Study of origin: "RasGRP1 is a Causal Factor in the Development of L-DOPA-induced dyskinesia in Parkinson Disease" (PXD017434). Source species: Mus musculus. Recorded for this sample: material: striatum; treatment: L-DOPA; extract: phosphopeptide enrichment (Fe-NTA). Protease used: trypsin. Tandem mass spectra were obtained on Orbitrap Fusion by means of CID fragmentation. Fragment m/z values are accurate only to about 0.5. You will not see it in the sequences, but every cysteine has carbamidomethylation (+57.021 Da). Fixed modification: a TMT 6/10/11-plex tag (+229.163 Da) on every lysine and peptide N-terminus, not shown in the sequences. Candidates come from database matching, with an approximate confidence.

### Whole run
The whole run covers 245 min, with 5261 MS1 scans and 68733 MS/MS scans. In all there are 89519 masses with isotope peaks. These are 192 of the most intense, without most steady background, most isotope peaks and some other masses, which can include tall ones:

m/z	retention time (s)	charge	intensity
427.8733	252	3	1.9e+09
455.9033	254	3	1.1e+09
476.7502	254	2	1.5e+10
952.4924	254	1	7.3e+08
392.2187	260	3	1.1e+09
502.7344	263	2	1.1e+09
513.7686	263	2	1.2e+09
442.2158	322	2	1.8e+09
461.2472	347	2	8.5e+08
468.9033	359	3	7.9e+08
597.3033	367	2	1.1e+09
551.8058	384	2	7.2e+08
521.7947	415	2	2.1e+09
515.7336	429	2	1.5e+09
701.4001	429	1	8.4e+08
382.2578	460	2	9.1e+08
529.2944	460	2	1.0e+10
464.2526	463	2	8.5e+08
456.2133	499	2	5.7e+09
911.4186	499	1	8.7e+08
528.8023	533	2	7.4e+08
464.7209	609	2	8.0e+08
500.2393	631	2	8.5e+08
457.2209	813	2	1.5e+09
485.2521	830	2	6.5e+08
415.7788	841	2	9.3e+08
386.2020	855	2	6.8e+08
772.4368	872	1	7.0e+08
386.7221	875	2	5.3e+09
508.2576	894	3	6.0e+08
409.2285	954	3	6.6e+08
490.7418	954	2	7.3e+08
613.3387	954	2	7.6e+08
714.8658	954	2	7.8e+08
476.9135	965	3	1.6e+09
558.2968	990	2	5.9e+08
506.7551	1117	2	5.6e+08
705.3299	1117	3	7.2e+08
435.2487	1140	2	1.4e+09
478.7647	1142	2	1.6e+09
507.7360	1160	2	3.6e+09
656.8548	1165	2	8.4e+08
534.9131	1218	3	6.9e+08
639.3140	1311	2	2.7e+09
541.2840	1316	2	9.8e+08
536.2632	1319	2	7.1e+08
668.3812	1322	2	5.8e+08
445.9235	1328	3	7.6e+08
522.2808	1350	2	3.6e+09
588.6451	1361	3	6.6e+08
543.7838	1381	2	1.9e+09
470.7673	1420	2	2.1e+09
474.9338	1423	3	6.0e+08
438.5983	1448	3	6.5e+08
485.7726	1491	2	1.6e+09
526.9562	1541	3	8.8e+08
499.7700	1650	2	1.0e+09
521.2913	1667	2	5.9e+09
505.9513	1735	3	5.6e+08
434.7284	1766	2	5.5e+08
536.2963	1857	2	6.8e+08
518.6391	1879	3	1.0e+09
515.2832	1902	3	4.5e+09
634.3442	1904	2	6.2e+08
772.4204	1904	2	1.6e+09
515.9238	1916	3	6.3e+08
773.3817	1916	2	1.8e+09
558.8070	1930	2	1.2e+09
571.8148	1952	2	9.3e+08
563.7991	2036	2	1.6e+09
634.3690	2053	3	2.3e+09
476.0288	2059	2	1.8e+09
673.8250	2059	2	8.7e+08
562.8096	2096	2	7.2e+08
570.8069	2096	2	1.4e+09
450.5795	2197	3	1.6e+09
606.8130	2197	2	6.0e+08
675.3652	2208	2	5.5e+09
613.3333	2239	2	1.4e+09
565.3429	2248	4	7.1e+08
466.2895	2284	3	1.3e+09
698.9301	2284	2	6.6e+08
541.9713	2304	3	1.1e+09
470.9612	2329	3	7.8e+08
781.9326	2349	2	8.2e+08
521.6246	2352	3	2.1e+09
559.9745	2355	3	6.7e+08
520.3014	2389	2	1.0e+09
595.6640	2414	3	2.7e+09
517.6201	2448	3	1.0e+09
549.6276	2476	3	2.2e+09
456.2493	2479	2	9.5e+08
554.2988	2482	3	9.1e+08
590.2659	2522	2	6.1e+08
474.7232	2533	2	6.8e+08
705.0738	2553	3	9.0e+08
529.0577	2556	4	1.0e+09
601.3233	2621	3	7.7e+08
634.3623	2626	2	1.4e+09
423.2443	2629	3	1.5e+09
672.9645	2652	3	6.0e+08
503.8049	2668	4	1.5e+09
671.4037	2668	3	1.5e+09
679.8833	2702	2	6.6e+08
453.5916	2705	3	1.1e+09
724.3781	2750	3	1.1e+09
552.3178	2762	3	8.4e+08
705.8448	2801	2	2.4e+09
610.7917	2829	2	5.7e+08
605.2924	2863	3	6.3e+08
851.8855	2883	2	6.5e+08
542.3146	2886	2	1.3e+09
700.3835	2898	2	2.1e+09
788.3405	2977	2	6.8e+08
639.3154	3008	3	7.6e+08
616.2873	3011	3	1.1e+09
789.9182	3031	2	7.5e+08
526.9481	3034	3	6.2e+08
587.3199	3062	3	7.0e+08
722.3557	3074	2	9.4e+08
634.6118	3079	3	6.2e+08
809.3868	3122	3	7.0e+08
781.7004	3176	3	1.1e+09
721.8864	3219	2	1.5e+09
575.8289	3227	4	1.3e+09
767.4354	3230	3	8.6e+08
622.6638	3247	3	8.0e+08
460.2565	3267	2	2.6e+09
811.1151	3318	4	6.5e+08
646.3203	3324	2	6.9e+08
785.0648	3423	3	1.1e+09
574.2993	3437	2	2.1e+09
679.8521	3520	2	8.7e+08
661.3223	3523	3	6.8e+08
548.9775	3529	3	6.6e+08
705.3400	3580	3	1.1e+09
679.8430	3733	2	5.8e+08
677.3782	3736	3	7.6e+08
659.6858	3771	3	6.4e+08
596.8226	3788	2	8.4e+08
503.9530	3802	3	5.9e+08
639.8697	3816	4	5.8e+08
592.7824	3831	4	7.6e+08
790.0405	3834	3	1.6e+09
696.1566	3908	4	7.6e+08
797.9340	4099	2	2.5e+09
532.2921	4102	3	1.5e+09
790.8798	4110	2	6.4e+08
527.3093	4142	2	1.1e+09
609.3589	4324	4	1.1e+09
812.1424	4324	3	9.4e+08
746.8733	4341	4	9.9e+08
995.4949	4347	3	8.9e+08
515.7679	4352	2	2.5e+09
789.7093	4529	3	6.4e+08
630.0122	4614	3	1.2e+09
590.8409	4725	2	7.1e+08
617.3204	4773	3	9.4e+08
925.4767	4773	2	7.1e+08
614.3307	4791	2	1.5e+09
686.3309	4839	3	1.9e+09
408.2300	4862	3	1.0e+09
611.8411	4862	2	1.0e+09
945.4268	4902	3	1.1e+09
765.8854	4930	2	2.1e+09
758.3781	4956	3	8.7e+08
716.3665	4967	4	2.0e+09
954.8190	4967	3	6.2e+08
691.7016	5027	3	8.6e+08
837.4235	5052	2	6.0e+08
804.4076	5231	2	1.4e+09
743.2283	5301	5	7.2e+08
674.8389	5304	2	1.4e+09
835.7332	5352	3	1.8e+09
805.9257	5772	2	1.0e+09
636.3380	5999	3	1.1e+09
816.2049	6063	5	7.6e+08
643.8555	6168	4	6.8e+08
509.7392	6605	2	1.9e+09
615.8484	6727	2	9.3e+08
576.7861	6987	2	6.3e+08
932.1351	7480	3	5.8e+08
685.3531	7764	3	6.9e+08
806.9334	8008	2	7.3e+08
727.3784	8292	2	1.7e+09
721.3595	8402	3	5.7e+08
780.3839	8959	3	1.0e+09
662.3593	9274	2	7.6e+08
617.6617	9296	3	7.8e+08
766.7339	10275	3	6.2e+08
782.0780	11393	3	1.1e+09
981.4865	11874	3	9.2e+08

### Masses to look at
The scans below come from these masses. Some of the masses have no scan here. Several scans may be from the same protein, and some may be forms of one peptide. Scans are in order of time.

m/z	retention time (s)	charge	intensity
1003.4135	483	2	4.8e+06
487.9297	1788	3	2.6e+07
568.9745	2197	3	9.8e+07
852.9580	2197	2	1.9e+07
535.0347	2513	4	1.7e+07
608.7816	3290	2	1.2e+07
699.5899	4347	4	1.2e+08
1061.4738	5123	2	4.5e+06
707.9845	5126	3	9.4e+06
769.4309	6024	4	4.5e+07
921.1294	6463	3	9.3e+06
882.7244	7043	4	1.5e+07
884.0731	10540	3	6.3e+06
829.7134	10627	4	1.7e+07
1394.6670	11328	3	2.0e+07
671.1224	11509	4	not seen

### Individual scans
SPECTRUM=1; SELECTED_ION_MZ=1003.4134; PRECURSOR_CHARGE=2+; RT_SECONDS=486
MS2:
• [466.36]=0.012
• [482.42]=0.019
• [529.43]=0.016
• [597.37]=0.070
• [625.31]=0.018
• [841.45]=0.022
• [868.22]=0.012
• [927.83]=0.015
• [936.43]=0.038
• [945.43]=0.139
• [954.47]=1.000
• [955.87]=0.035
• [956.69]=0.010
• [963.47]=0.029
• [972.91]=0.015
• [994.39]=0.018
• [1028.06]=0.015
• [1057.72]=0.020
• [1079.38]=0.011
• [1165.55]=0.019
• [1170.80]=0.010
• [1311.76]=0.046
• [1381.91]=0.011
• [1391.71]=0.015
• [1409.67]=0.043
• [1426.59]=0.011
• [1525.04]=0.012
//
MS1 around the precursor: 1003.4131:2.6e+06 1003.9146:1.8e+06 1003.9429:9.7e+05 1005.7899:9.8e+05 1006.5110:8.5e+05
Candidates: {"HDDGT[Phospho]QSDSENAGAHR": "leaning, 70%", "HDDGTQS[Phospho]DSENAGAHR": "doubtful, 15%"}
Too few site-determining ions to place the modification firmly.
Fragment annotation for the first candidate: 954.47 [parent-H3PO4^2+], 945.43 [b6-H2O], 597.37 [b3], 1311.76 [y13-H3PO4], 1409.67 [y13], 963.47 [b6], 841.45 [y8], 1165.55 [b8]

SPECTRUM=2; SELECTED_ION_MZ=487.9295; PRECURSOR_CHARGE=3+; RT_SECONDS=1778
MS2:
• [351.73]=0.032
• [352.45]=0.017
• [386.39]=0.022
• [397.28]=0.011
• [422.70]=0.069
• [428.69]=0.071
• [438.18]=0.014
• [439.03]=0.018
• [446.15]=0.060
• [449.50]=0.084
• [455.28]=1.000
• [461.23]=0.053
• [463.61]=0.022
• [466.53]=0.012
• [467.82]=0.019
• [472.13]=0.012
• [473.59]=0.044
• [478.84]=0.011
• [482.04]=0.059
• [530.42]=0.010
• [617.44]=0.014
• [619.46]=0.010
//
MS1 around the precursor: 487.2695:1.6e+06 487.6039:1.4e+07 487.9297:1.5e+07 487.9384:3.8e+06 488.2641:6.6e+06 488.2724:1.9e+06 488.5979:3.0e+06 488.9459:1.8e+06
Candidates: {"SHYEEGPGK": "tentative, 50%"}
Fragment annotation: 482.04 [parent-H2O^3+]

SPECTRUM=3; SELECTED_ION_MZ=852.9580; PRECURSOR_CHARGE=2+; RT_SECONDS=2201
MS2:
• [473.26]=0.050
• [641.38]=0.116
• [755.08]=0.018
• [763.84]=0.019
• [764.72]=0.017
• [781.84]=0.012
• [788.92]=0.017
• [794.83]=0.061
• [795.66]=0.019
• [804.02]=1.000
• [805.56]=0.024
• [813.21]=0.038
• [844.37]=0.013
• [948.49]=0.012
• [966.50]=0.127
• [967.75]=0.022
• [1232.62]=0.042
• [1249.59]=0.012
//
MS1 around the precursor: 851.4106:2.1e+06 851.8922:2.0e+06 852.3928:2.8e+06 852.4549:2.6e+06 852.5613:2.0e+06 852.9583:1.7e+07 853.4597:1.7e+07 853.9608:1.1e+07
Candidates: {"PEPSRST[Phospho]PAPK": "leaning, 70%", "PEPSRS[Phospho]TPAPK": "doubtful, 15%", "PEPS[Phospho]RSTPAPK": "doubtful, 5%"}
Too few site-determining ions to place the modification firmly.
Fragment annotation for the first candidate: 804.02 [parent-H3PO4^2+], 966.50 [b7-H3PO4], 641.38 [y4], 473.26 [y2], 805.56 [y5-NH3]

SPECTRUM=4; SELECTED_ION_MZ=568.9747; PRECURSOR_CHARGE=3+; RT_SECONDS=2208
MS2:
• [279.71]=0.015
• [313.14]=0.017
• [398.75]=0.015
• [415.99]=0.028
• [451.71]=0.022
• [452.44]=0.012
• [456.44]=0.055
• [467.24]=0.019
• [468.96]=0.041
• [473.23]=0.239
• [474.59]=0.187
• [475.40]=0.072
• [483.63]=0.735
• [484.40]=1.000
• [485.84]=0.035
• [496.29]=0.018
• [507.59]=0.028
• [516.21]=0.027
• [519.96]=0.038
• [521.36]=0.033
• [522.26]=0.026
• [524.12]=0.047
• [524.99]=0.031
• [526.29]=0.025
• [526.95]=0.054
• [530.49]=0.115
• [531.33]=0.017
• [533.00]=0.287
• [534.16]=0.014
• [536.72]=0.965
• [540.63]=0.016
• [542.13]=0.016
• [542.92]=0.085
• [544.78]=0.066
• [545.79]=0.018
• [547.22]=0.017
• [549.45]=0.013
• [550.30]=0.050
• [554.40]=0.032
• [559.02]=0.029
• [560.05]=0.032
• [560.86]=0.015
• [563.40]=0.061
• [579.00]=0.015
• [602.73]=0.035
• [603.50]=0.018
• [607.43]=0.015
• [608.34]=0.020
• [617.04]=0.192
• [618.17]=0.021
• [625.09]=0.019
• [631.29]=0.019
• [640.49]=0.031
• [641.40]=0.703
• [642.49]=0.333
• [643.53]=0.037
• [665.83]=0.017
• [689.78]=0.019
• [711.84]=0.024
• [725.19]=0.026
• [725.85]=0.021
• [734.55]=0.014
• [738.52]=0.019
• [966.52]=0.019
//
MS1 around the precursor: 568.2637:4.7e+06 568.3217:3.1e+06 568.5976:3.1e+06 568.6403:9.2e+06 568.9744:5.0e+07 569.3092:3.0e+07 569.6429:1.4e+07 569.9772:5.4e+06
Candidates: {"PEPSRST[Phospho]PAPK": "leaning, 75%", "PEPSRS[Phospho]TPAPK": "doubtful, 15%", "PEPS[Phospho]RSTPAPK": "doubtful, 5%"}
Too few site-determining ions to place the modification firmly.
Fragment annotation for the first candidate: 536.72 [parent-H3PO4^3+], 483.63 [b7-H3PO4^2+], 641.40 [y4], 642.49 [y4 M+1], 533.00 [b7^2+], 473.23 [y2], 640.49 [b4]

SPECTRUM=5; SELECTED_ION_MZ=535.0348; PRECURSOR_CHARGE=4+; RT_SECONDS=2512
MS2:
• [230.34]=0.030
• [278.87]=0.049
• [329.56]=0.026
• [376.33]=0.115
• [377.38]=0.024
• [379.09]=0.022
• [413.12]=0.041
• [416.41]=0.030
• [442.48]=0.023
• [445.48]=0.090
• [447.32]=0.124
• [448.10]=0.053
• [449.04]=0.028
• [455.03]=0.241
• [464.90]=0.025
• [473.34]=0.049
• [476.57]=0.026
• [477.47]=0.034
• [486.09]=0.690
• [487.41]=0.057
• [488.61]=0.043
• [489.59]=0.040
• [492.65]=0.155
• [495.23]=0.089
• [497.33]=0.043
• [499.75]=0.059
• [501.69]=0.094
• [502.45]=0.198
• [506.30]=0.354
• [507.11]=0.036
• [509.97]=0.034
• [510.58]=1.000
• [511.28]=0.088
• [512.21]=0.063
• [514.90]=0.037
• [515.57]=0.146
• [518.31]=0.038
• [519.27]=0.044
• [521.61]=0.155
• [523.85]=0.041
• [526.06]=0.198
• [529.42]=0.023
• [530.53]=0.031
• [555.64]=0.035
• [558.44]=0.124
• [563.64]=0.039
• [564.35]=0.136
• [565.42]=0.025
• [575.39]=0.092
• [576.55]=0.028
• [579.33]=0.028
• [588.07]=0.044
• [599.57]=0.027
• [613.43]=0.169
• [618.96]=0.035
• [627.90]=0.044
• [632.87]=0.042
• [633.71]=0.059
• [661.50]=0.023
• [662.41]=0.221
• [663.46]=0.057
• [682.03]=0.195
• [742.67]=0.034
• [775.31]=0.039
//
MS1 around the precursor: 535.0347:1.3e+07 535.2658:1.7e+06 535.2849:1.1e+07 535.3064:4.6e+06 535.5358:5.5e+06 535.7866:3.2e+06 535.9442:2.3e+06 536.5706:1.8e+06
Candidates: {"RTS[Phospho]TQENVHLSQAK": "leaning, 70%", "RT[Phospho]STQENVHLSQAK": "doubtful, 15%", "RTST[Phospho]QENVHLSQAK": "doubtful, 10%"}
Too few site-determining ions to place the modification firmly.
Fragment annotation for the first candidate: 510.58 [parent-H3PO4^4+], 506.30 [y7^2+], 455.03 [b9^3+], 662.41 [y4], 682.03 [b9^2+], 613.43 [b8^2+], 521.61 [b11^3+], 492.65 [b10^3+], 447.32 [y2], 558.44 [y3-NH3 or b12-H2O^3+], 376.33 [y1], 575.39 [y3], 487.41 [b2], 663.46 [y4 M+1], 627.90 [y9^2+], 632.87 [b9-H3PO4^2+], 514.90 [b7-H3PO4^2+], 576.55 [y3 M+1], 377.38 [y1 M+1]

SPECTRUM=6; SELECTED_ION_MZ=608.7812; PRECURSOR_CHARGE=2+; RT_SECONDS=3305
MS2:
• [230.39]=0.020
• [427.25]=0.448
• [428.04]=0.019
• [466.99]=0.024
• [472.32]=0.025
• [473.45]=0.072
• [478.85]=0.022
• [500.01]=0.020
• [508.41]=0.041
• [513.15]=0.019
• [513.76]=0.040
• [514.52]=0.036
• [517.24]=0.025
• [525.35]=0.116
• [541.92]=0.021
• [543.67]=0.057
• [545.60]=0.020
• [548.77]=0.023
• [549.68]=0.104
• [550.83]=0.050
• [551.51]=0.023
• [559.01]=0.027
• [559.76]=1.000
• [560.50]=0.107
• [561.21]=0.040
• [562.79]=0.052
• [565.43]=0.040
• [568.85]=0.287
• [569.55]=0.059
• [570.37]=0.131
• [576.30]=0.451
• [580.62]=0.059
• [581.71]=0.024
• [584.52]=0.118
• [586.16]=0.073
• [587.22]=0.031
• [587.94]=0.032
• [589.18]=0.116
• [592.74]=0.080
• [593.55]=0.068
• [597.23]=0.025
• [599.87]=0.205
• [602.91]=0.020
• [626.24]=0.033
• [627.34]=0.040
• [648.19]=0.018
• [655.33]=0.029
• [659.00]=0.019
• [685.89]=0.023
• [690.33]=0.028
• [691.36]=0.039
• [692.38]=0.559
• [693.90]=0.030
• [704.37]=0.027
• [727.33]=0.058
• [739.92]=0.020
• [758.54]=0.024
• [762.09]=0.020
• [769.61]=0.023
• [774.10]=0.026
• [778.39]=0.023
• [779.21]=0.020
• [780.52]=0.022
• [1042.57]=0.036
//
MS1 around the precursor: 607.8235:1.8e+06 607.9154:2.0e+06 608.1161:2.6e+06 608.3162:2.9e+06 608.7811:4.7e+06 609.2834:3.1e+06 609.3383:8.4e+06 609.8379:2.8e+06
Candidates: no peptide assigned

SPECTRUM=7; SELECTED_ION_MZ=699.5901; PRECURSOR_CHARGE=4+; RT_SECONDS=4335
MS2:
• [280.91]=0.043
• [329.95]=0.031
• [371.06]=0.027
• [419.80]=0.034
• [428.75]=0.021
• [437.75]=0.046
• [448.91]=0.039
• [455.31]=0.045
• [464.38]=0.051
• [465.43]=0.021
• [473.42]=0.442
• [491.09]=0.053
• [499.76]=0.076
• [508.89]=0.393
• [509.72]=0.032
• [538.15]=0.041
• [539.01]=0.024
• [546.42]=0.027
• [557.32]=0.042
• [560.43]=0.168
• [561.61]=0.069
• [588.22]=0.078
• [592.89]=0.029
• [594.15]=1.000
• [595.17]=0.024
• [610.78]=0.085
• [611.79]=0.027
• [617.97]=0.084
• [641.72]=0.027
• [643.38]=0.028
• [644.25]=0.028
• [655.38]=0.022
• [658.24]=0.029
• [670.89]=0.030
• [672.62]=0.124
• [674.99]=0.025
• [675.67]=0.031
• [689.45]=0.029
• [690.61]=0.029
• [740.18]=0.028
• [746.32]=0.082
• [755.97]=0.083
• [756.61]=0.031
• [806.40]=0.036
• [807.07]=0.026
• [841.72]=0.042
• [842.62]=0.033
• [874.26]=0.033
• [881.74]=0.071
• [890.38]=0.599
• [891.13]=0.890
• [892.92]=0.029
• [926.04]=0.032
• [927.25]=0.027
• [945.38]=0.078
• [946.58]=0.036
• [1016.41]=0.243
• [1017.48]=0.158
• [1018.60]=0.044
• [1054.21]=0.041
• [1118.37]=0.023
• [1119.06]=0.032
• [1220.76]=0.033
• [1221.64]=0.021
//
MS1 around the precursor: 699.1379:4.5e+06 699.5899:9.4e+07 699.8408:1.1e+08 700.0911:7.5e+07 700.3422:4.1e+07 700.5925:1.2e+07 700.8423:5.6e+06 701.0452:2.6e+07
Candidates: {"DESQAPTAAPEDAVPSVS[Phospho]TAADK": "doubtful, 20%", "DESQAPTAAPEDAVPS[Phospho]VSTAADK": "doubtful, 15%", "DESQAPTAAPEDAVPSVST[Phospho]AADK": "doubtful, 15%"}
Too few site-determining ions to place the modification firmly.
Fragment annotation for the first candidate: 1054.21 [y19^2+], 806.40 [b14^2+], 689.45 [b4]

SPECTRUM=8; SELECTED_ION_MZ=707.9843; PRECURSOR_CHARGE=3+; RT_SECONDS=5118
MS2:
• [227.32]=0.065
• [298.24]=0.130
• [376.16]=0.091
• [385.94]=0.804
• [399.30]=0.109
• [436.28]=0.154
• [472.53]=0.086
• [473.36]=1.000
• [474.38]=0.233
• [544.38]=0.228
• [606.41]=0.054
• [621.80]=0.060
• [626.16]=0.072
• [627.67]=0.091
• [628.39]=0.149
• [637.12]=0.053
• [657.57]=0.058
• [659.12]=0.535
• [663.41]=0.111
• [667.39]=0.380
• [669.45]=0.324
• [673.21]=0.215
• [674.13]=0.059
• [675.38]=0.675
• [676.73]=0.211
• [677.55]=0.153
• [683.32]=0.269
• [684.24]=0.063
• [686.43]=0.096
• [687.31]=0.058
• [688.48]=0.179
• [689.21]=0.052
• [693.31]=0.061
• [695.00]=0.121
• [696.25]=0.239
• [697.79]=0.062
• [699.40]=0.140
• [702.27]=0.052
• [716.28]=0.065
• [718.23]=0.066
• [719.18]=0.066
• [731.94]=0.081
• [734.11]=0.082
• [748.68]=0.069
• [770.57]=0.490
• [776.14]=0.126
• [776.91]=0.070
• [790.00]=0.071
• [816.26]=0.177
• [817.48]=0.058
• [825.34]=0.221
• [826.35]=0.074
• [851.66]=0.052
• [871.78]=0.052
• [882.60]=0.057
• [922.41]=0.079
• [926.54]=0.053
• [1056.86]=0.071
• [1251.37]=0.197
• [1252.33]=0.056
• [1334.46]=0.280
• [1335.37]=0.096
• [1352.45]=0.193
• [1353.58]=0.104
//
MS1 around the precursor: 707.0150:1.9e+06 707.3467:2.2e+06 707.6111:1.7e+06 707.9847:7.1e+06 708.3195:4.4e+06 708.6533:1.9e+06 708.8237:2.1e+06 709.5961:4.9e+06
Candidates: {"TAS[Phospho]EGS[Phospho]EAETPEAPK": "fairly confident, 85%", "T[Phospho]ASEGS[Phospho]EAETPEAPK": "doubtful, 10%"}
Too few site-determining ions to place the modification firmly.
Fragment annotation for the first candidate: 473.36 [y2], 385.94 [y5^2+], 675.38 [parent-H3PO4^3+], 770.57 [y5], 1334.46 [b10-H2O], 474.38 [y2 M+1], 544.38 [y3], 825.34 [b13^2+ or b14-H3PO4^2+], 676.73 [b10^2+ or b11-H3PO4^2+], 1251.37 [b9], 1352.45 [b10], 816.26 [b13-H2O^2+], 436.28 [y6^2+], 1353.58 [b10 M+1], 1335.37 [b10-H2O M+1], 627.67 [b10-H3PO4^2+], 376.16 [y1], 922.41 [b6], 626.16 [b9^2+], 790.00 [b12^2+], 716.28 [b11-H2O^2+], 1252.33 [b9 M+1]

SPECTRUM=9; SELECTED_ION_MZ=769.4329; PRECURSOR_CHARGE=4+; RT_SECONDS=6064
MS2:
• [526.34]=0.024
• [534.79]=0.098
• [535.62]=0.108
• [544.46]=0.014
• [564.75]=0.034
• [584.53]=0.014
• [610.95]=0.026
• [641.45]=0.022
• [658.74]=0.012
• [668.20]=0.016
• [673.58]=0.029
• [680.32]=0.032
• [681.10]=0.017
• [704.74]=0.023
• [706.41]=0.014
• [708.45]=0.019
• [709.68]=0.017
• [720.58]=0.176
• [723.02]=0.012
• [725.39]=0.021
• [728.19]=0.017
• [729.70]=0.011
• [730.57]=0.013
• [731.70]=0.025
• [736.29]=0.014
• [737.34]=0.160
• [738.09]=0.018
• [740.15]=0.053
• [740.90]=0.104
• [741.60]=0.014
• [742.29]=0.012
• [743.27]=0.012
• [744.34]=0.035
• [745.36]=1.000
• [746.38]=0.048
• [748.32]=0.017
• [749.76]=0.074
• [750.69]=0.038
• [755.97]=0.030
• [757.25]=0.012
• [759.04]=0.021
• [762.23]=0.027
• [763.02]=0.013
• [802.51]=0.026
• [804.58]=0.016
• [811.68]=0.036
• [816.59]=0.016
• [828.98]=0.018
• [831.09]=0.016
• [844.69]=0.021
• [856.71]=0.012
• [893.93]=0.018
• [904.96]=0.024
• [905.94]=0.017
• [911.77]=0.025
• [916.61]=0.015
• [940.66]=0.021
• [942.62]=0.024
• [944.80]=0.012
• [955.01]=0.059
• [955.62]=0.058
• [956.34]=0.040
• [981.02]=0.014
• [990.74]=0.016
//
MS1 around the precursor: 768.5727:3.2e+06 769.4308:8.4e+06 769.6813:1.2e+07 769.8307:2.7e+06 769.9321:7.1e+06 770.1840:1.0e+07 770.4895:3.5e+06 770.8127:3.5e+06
Candidates: unidentified

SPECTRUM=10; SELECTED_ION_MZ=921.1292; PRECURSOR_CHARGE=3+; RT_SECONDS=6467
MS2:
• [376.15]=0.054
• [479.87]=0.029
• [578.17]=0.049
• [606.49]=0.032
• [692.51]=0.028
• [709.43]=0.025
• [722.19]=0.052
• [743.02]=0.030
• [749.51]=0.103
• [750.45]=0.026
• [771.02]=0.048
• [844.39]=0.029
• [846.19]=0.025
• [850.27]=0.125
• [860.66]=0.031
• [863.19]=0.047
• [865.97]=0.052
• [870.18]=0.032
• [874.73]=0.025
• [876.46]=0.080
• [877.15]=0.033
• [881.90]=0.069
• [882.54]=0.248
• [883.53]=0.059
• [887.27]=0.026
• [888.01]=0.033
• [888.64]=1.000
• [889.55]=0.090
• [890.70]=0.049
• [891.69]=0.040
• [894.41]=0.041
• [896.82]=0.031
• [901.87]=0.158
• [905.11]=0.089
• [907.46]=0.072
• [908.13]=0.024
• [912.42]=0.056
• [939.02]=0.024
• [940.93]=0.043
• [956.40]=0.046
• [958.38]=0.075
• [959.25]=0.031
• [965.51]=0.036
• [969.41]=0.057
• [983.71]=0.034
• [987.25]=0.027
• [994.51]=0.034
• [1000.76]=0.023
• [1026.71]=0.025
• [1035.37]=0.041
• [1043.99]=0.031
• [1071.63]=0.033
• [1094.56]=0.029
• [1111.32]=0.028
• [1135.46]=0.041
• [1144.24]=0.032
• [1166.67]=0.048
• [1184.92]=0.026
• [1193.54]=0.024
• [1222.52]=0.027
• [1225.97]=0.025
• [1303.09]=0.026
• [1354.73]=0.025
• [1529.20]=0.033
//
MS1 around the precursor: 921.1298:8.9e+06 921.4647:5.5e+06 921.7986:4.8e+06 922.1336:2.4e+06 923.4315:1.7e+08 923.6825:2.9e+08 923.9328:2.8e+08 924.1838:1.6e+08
Candidates: {"KLEEALS[Phospho]TEGAEDTGNSDK": "leaning, 80%", "KLEEALST[Phospho]EGAEDTGNSDK": "doubtful, 15%"}
Too few site-determining ions to place the modification firmly.
Fragment annotation for the first candidate: 888.64 [parent-H3PO4^3+], 850.27 [y6], 749.51 [b10-H3PO4^2+], 907.46 [b13-H3PO4^2+], 376.15 [y1], 578.17 [y3], 956.40 [b13^2+], 1035.37 [b15^2+], 1222.52 [y10], 1193.54 [b18^2+]

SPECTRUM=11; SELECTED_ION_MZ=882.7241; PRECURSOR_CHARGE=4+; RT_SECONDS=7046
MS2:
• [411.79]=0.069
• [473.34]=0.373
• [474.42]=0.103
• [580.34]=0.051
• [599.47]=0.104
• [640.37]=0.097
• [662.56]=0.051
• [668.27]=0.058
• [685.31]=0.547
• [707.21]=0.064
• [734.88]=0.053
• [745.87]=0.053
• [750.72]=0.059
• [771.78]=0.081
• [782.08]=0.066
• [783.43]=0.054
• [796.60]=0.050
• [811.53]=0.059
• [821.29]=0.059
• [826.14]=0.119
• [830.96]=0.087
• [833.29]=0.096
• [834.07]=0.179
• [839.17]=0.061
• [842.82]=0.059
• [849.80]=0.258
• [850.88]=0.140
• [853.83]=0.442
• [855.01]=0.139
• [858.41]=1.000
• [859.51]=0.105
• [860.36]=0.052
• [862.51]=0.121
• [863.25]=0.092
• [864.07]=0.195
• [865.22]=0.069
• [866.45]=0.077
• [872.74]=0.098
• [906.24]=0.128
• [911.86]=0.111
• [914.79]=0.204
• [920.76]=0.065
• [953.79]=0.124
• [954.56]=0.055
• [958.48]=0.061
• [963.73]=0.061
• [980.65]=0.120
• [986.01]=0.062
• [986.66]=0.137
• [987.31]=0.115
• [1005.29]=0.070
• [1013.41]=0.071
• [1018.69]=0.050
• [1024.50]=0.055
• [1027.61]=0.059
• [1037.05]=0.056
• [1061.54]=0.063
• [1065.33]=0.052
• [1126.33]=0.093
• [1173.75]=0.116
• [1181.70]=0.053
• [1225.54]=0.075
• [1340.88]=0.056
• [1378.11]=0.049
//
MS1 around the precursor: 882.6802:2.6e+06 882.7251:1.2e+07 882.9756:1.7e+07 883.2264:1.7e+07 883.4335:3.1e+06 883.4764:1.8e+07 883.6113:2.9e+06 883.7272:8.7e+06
Candidates: {"ELEKPMQSKPQS[Phospho]PVIQATAGS[Phospho]PK": "tentative, 50%", "ELEKPMQS[Phospho]KPQSPVIQATAGS[Phospho]PK": "doubtful, 10%"}
Too few site-determining ions to place the modification firmly.
Fragment annotation for the first candidate: 858.41 [parent-H3PO4^4+], 685.31 [b12-H3PO4^3+], 473.34 [y2], 599.47 [y4-H3PO4], 474.42 [y2 M+1], 640.37 [y3], 830.96 [b16-H3PO4^3+], 958.48 [b4]

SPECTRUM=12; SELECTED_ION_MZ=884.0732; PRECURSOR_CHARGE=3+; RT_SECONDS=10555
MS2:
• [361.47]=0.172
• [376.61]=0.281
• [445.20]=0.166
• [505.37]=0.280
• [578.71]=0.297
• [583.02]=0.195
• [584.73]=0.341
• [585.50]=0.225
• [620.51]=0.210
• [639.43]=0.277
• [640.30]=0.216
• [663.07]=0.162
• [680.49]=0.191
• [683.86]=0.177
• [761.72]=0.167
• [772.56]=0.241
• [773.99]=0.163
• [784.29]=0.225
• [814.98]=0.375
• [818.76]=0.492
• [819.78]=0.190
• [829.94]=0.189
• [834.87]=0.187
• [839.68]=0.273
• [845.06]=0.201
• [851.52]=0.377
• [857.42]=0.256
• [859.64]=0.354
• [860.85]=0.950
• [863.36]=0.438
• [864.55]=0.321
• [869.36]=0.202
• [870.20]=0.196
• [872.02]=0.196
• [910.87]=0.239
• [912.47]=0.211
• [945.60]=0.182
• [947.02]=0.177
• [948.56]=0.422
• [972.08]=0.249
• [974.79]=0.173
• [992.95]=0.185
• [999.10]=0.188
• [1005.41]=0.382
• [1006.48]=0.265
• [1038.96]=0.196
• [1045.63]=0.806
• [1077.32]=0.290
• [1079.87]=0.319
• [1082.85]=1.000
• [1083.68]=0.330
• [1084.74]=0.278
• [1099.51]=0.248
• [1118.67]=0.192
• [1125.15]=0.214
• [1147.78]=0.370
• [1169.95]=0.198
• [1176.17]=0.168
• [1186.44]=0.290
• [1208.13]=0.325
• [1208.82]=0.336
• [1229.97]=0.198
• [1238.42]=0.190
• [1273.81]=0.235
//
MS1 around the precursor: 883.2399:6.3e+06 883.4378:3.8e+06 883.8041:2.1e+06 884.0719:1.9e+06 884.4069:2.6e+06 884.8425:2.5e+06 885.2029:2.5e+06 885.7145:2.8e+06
Candidates: {"DAS[Phospho]PGGPGGPGFASTDISMYTLSR": "fairly confident, 85%"}
Fragment annotation: 948.56 [b8], 1005.41 [b9], 851.52 [parent-H3PO4^3+], 1186.44 [y10 or b22-H2O^2+], 639.43 [y5 or b5-H3PO4], 857.42 [y7], 1273.81 [y11], 1038.96 [b20-H3PO4^2+], 680.49 [b4 or b13-H2O^2+], 683.86 [b14-H3PO4^2+]

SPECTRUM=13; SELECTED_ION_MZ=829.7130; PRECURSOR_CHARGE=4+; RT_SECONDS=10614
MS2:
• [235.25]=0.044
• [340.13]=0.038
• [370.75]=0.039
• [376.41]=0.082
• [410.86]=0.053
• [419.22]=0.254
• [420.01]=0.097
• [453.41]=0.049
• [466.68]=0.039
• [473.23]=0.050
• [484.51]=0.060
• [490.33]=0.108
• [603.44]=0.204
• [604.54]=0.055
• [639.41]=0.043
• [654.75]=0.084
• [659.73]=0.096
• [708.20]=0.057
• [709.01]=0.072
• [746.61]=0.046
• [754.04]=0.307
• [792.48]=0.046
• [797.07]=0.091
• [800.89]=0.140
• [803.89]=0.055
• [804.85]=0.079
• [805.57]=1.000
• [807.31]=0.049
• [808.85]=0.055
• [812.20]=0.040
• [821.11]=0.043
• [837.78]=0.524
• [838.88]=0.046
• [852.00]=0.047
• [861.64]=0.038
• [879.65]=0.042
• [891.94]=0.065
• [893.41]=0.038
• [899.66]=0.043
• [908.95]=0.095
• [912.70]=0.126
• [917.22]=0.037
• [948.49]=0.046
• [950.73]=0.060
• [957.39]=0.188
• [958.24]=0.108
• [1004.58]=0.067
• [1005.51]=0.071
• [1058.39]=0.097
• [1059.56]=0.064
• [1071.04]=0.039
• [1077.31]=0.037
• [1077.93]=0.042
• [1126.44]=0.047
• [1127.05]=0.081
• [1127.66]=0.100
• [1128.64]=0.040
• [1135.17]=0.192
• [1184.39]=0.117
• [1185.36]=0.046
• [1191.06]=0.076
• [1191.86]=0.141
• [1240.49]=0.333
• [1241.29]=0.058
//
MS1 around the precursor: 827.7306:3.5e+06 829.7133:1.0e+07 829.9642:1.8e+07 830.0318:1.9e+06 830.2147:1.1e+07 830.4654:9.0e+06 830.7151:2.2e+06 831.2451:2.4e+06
Candidates: {"QGS[Phospho]FTIDKPSSNIPIELIPHINK": "leaning, 75%", "QGSFT[Phospho]IDKPSSNIPIELIPHINK": "doubtful, 15%", "QGSFTIDKPS[Phospho]SNIPIELIPHINK": "doubtful, 5%"}
Too few site-determining ions to place the modification firmly.
Fragment annotation for the first candidate: 805.57 [parent-H3PO4^4+], 837.78 [y5], 1240.49 [b18^2+], 419.22 [y5^2+], 603.44 [y3], 957.39 [b14-H3PO4^2+ or b13^2+], 800.89 [b10^2+], 490.33 [y2], 1058.39 [b7], 659.73 [b8-H3PO4^2+], 908.95 [b13-H3PO4^2+], 376.41 [y1], 1127.05 [b16^2+], 1191.06 [b18-H3PO4^2+], 1059.56 [b7 M+1], 950.73 [y6], 604.54 [y3 M+1], 852.00 [b12-H3PO4^2+], 838.88 [y5 M+1]

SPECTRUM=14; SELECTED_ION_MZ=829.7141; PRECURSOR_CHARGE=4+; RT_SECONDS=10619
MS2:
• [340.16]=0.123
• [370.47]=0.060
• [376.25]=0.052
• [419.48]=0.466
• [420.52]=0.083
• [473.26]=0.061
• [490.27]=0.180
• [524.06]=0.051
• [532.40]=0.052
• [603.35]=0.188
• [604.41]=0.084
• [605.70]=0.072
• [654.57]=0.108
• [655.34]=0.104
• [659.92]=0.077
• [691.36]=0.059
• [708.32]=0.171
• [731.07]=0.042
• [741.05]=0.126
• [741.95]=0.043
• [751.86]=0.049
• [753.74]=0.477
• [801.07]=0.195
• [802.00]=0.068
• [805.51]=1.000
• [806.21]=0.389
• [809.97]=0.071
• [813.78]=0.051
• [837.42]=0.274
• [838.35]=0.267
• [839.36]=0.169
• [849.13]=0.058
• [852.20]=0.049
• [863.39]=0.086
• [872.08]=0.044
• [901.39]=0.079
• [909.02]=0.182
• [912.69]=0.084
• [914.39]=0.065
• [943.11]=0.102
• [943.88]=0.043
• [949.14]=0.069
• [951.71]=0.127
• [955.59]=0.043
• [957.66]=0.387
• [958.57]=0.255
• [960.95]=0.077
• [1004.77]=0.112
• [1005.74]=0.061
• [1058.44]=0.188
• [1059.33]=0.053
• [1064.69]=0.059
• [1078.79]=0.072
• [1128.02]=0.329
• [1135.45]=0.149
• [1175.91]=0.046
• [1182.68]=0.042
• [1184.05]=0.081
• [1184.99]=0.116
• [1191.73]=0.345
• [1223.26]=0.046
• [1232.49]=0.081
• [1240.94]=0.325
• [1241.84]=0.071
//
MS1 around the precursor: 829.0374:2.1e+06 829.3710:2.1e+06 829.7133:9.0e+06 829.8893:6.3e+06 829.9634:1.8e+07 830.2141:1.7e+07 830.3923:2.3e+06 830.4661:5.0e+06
Candidates: {"QGS[Phospho]FTIDKPSSNIPIELIPHINK": "tentative, 55%", "QGSFT[Phospho]IDKPSSNIPIELIPHINK": "doubtful, 35%"}
Too few site-determining ions to place the modification firmly.
Fragment annotation for the first candidate: 805.51 [parent-H3PO4^4+], 753.74 [y16^3+], 419.48 [y5^2+], 957.66 [b13^2+], 837.42 [y5], 1058.44 [b7], 603.35 [y3], 490.27 [y2], 708.32 [b8^2+ or b9-H3PO4^2+], 863.39 [y19^3+], 604.41 [y3 M+1], 1184.05 [b17^2+], 473.26 [y2-NH3], 1059.33 [b7 M+1], 532.40 [y7^2+], 376.25 [y1], 852.20 [b12-H3PO4^2+]

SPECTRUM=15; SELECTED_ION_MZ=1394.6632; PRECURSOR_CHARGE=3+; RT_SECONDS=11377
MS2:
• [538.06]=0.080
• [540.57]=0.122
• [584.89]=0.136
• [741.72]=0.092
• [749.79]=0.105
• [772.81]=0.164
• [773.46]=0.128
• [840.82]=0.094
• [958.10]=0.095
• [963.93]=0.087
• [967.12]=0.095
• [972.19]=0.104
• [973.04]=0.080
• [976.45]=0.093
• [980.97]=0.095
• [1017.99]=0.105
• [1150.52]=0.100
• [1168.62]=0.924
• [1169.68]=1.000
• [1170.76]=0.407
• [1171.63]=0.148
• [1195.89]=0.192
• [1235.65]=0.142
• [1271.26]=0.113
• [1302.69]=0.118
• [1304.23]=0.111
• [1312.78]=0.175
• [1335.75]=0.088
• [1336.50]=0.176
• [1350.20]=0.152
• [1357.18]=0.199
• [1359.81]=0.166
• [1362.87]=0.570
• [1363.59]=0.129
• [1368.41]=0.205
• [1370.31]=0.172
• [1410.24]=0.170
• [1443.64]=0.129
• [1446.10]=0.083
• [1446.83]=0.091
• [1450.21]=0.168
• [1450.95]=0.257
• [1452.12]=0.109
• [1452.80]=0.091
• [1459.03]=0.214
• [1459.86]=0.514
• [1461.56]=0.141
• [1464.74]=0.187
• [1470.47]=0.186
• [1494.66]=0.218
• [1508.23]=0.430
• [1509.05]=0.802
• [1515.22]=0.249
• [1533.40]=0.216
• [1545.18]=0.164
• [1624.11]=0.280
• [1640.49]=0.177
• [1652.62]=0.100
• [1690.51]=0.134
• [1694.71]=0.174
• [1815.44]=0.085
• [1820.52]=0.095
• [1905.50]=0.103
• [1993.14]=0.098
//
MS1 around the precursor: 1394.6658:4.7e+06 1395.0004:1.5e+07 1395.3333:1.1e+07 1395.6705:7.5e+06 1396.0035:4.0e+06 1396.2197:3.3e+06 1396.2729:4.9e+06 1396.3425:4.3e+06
Candidates: {"GHDLSPLASDILTNT[Phospho]SGSMDEGDDYLPPTTPAVEK": "doubtful, 20%", "GSSEAS[Phospho]PSRDASPGGPGGPGFASTDISM[Oxidation]YTLSRDPSK with an M+1 precursor": "doubtful, 10%", "GSS[Phospho]EASPSRDASPGGPGGPGFASTDISM[Oxidation]YTLSRDPSK with an M+1 precursor": "doubtful, 5%", "GS[Phospho]SEASPSRDASPGGPGGPGFASTDISM[Oxidation]YTLSRDPSK with an M+1 precursor": "doubtful, 5%"}
Fragment annotation for the first candidate: 1169.68 [y20^2+], 1168.62 [y9], 1450.95 [b25^2+], 1459.03 [b26-H3PO4^2+], 584.89 [y9^2+], 1335.75 [b11]

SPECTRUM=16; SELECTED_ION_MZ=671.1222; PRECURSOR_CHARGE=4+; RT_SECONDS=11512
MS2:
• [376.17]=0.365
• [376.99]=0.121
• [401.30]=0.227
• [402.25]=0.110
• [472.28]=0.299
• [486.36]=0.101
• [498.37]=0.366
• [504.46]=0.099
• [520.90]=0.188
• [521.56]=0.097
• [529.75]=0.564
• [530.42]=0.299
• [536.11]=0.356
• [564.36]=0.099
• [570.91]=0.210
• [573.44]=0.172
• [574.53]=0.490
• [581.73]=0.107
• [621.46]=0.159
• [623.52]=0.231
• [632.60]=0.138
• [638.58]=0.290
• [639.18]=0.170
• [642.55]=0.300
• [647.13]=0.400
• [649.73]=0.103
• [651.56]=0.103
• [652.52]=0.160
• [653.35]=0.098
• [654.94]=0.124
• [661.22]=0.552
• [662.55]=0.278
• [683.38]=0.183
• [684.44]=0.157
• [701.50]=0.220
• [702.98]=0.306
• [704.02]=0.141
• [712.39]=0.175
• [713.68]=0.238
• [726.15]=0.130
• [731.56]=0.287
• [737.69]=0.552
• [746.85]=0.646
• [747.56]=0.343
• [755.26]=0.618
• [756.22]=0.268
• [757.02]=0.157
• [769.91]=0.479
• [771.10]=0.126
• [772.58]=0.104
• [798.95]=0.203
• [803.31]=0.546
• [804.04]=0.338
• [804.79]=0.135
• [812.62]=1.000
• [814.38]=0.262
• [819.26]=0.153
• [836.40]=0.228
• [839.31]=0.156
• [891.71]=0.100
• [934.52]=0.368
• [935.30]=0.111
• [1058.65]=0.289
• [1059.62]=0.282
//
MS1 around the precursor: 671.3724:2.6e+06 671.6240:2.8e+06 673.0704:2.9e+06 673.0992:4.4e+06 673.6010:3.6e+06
Candidates: {"QKS[Phospho]EEPSVSLPFLQTALLR": "leaning, 75%", "QKSEEPS[Phospho]VSLPFLQTALLR": "doubtful, 20%"}
Too few site-determining ions to place the modification firmly.
Fragment annotation for the first candidate: 812.62 [b10^2+], 529.75 [y9^2+], 934.52 [b12^2+], 472.28 [y4], 1058.65 [y9], 814.38 [y7], 401.30 [y3], 701.50 [y6], 683.38 [y6-H2O], 712.39 [b8^2+], 573.44 [y5]

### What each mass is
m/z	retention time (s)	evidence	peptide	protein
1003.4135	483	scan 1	HDDGT[Phospho]QSDSENAGAHR (site uncertain)	Cep170
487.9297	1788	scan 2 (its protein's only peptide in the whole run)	SHYEEGPGK (only a guess)	Cox7c, if the peptide is right (rests on one peptide)
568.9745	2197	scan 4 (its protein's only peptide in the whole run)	PEPSRST[Phospho]PAPK (site uncertain)	H2bu2 (rests on one peptide)
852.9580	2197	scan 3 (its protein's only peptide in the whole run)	PEPSRST[Phospho]PAPK (site uncertain)	H2bu2 (rests on one peptide)
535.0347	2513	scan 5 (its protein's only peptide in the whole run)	RTS[Phospho]TQENVHLSQAK (site uncertain)	Mboat2 (rests on one peptide)
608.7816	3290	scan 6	unassigned	-
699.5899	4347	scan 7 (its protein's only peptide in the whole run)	DESQAPTAAPEDAVPSVS[Phospho]TAADK (only a guess)	Hoxa7, if the peptide is right (rests on one peptide)
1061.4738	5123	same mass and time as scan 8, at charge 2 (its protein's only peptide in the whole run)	TAS[Phospho]EGS[Phospho]EAETPEAPK (site uncertain)	Larp7 (rests on one peptide)
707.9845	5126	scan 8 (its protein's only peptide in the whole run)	TAS[Phospho]EGS[Phospho]EAETPEAPK (site uncertain)	Larp7 (rests on one peptide)
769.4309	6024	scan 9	unassigned	-
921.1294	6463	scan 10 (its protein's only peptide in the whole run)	KLEEALS[Phospho]TEGAEDTGNSDK (site uncertain)	Ppm1g (rests on one peptide)
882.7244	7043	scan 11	ELEKPMQSKPQS[Phospho]PVIQATAGS[Phospho]PK (only a guess)	Arfgef2, if the peptide is right
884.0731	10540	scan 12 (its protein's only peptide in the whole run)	DAS[Phospho]PGGPGGPGFASTDISMYTLSR	Cacng8 (rests on one peptide)
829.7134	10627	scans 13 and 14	QGS[Phospho]FTIDKPSSNIPIELIPHINK (site uncertain)	Cep170
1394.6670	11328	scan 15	GHDLSPLASDILTNT[Phospho]SGSMDEGDDYLPPTTPAVEK (only a guess)	Map2, if the peptide is right
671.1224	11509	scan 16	QKS[Phospho]EEPSVSLPFLQTALLR (site uncertain)	Cep170

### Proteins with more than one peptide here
- Scans 1, 13, 14 and 16: 3 peptides of Centrosomal protein of 170 kDa (Cep170, Q6A065). These scans cover residues 372-387, 441-459 and 827-849 of its 1588 residues.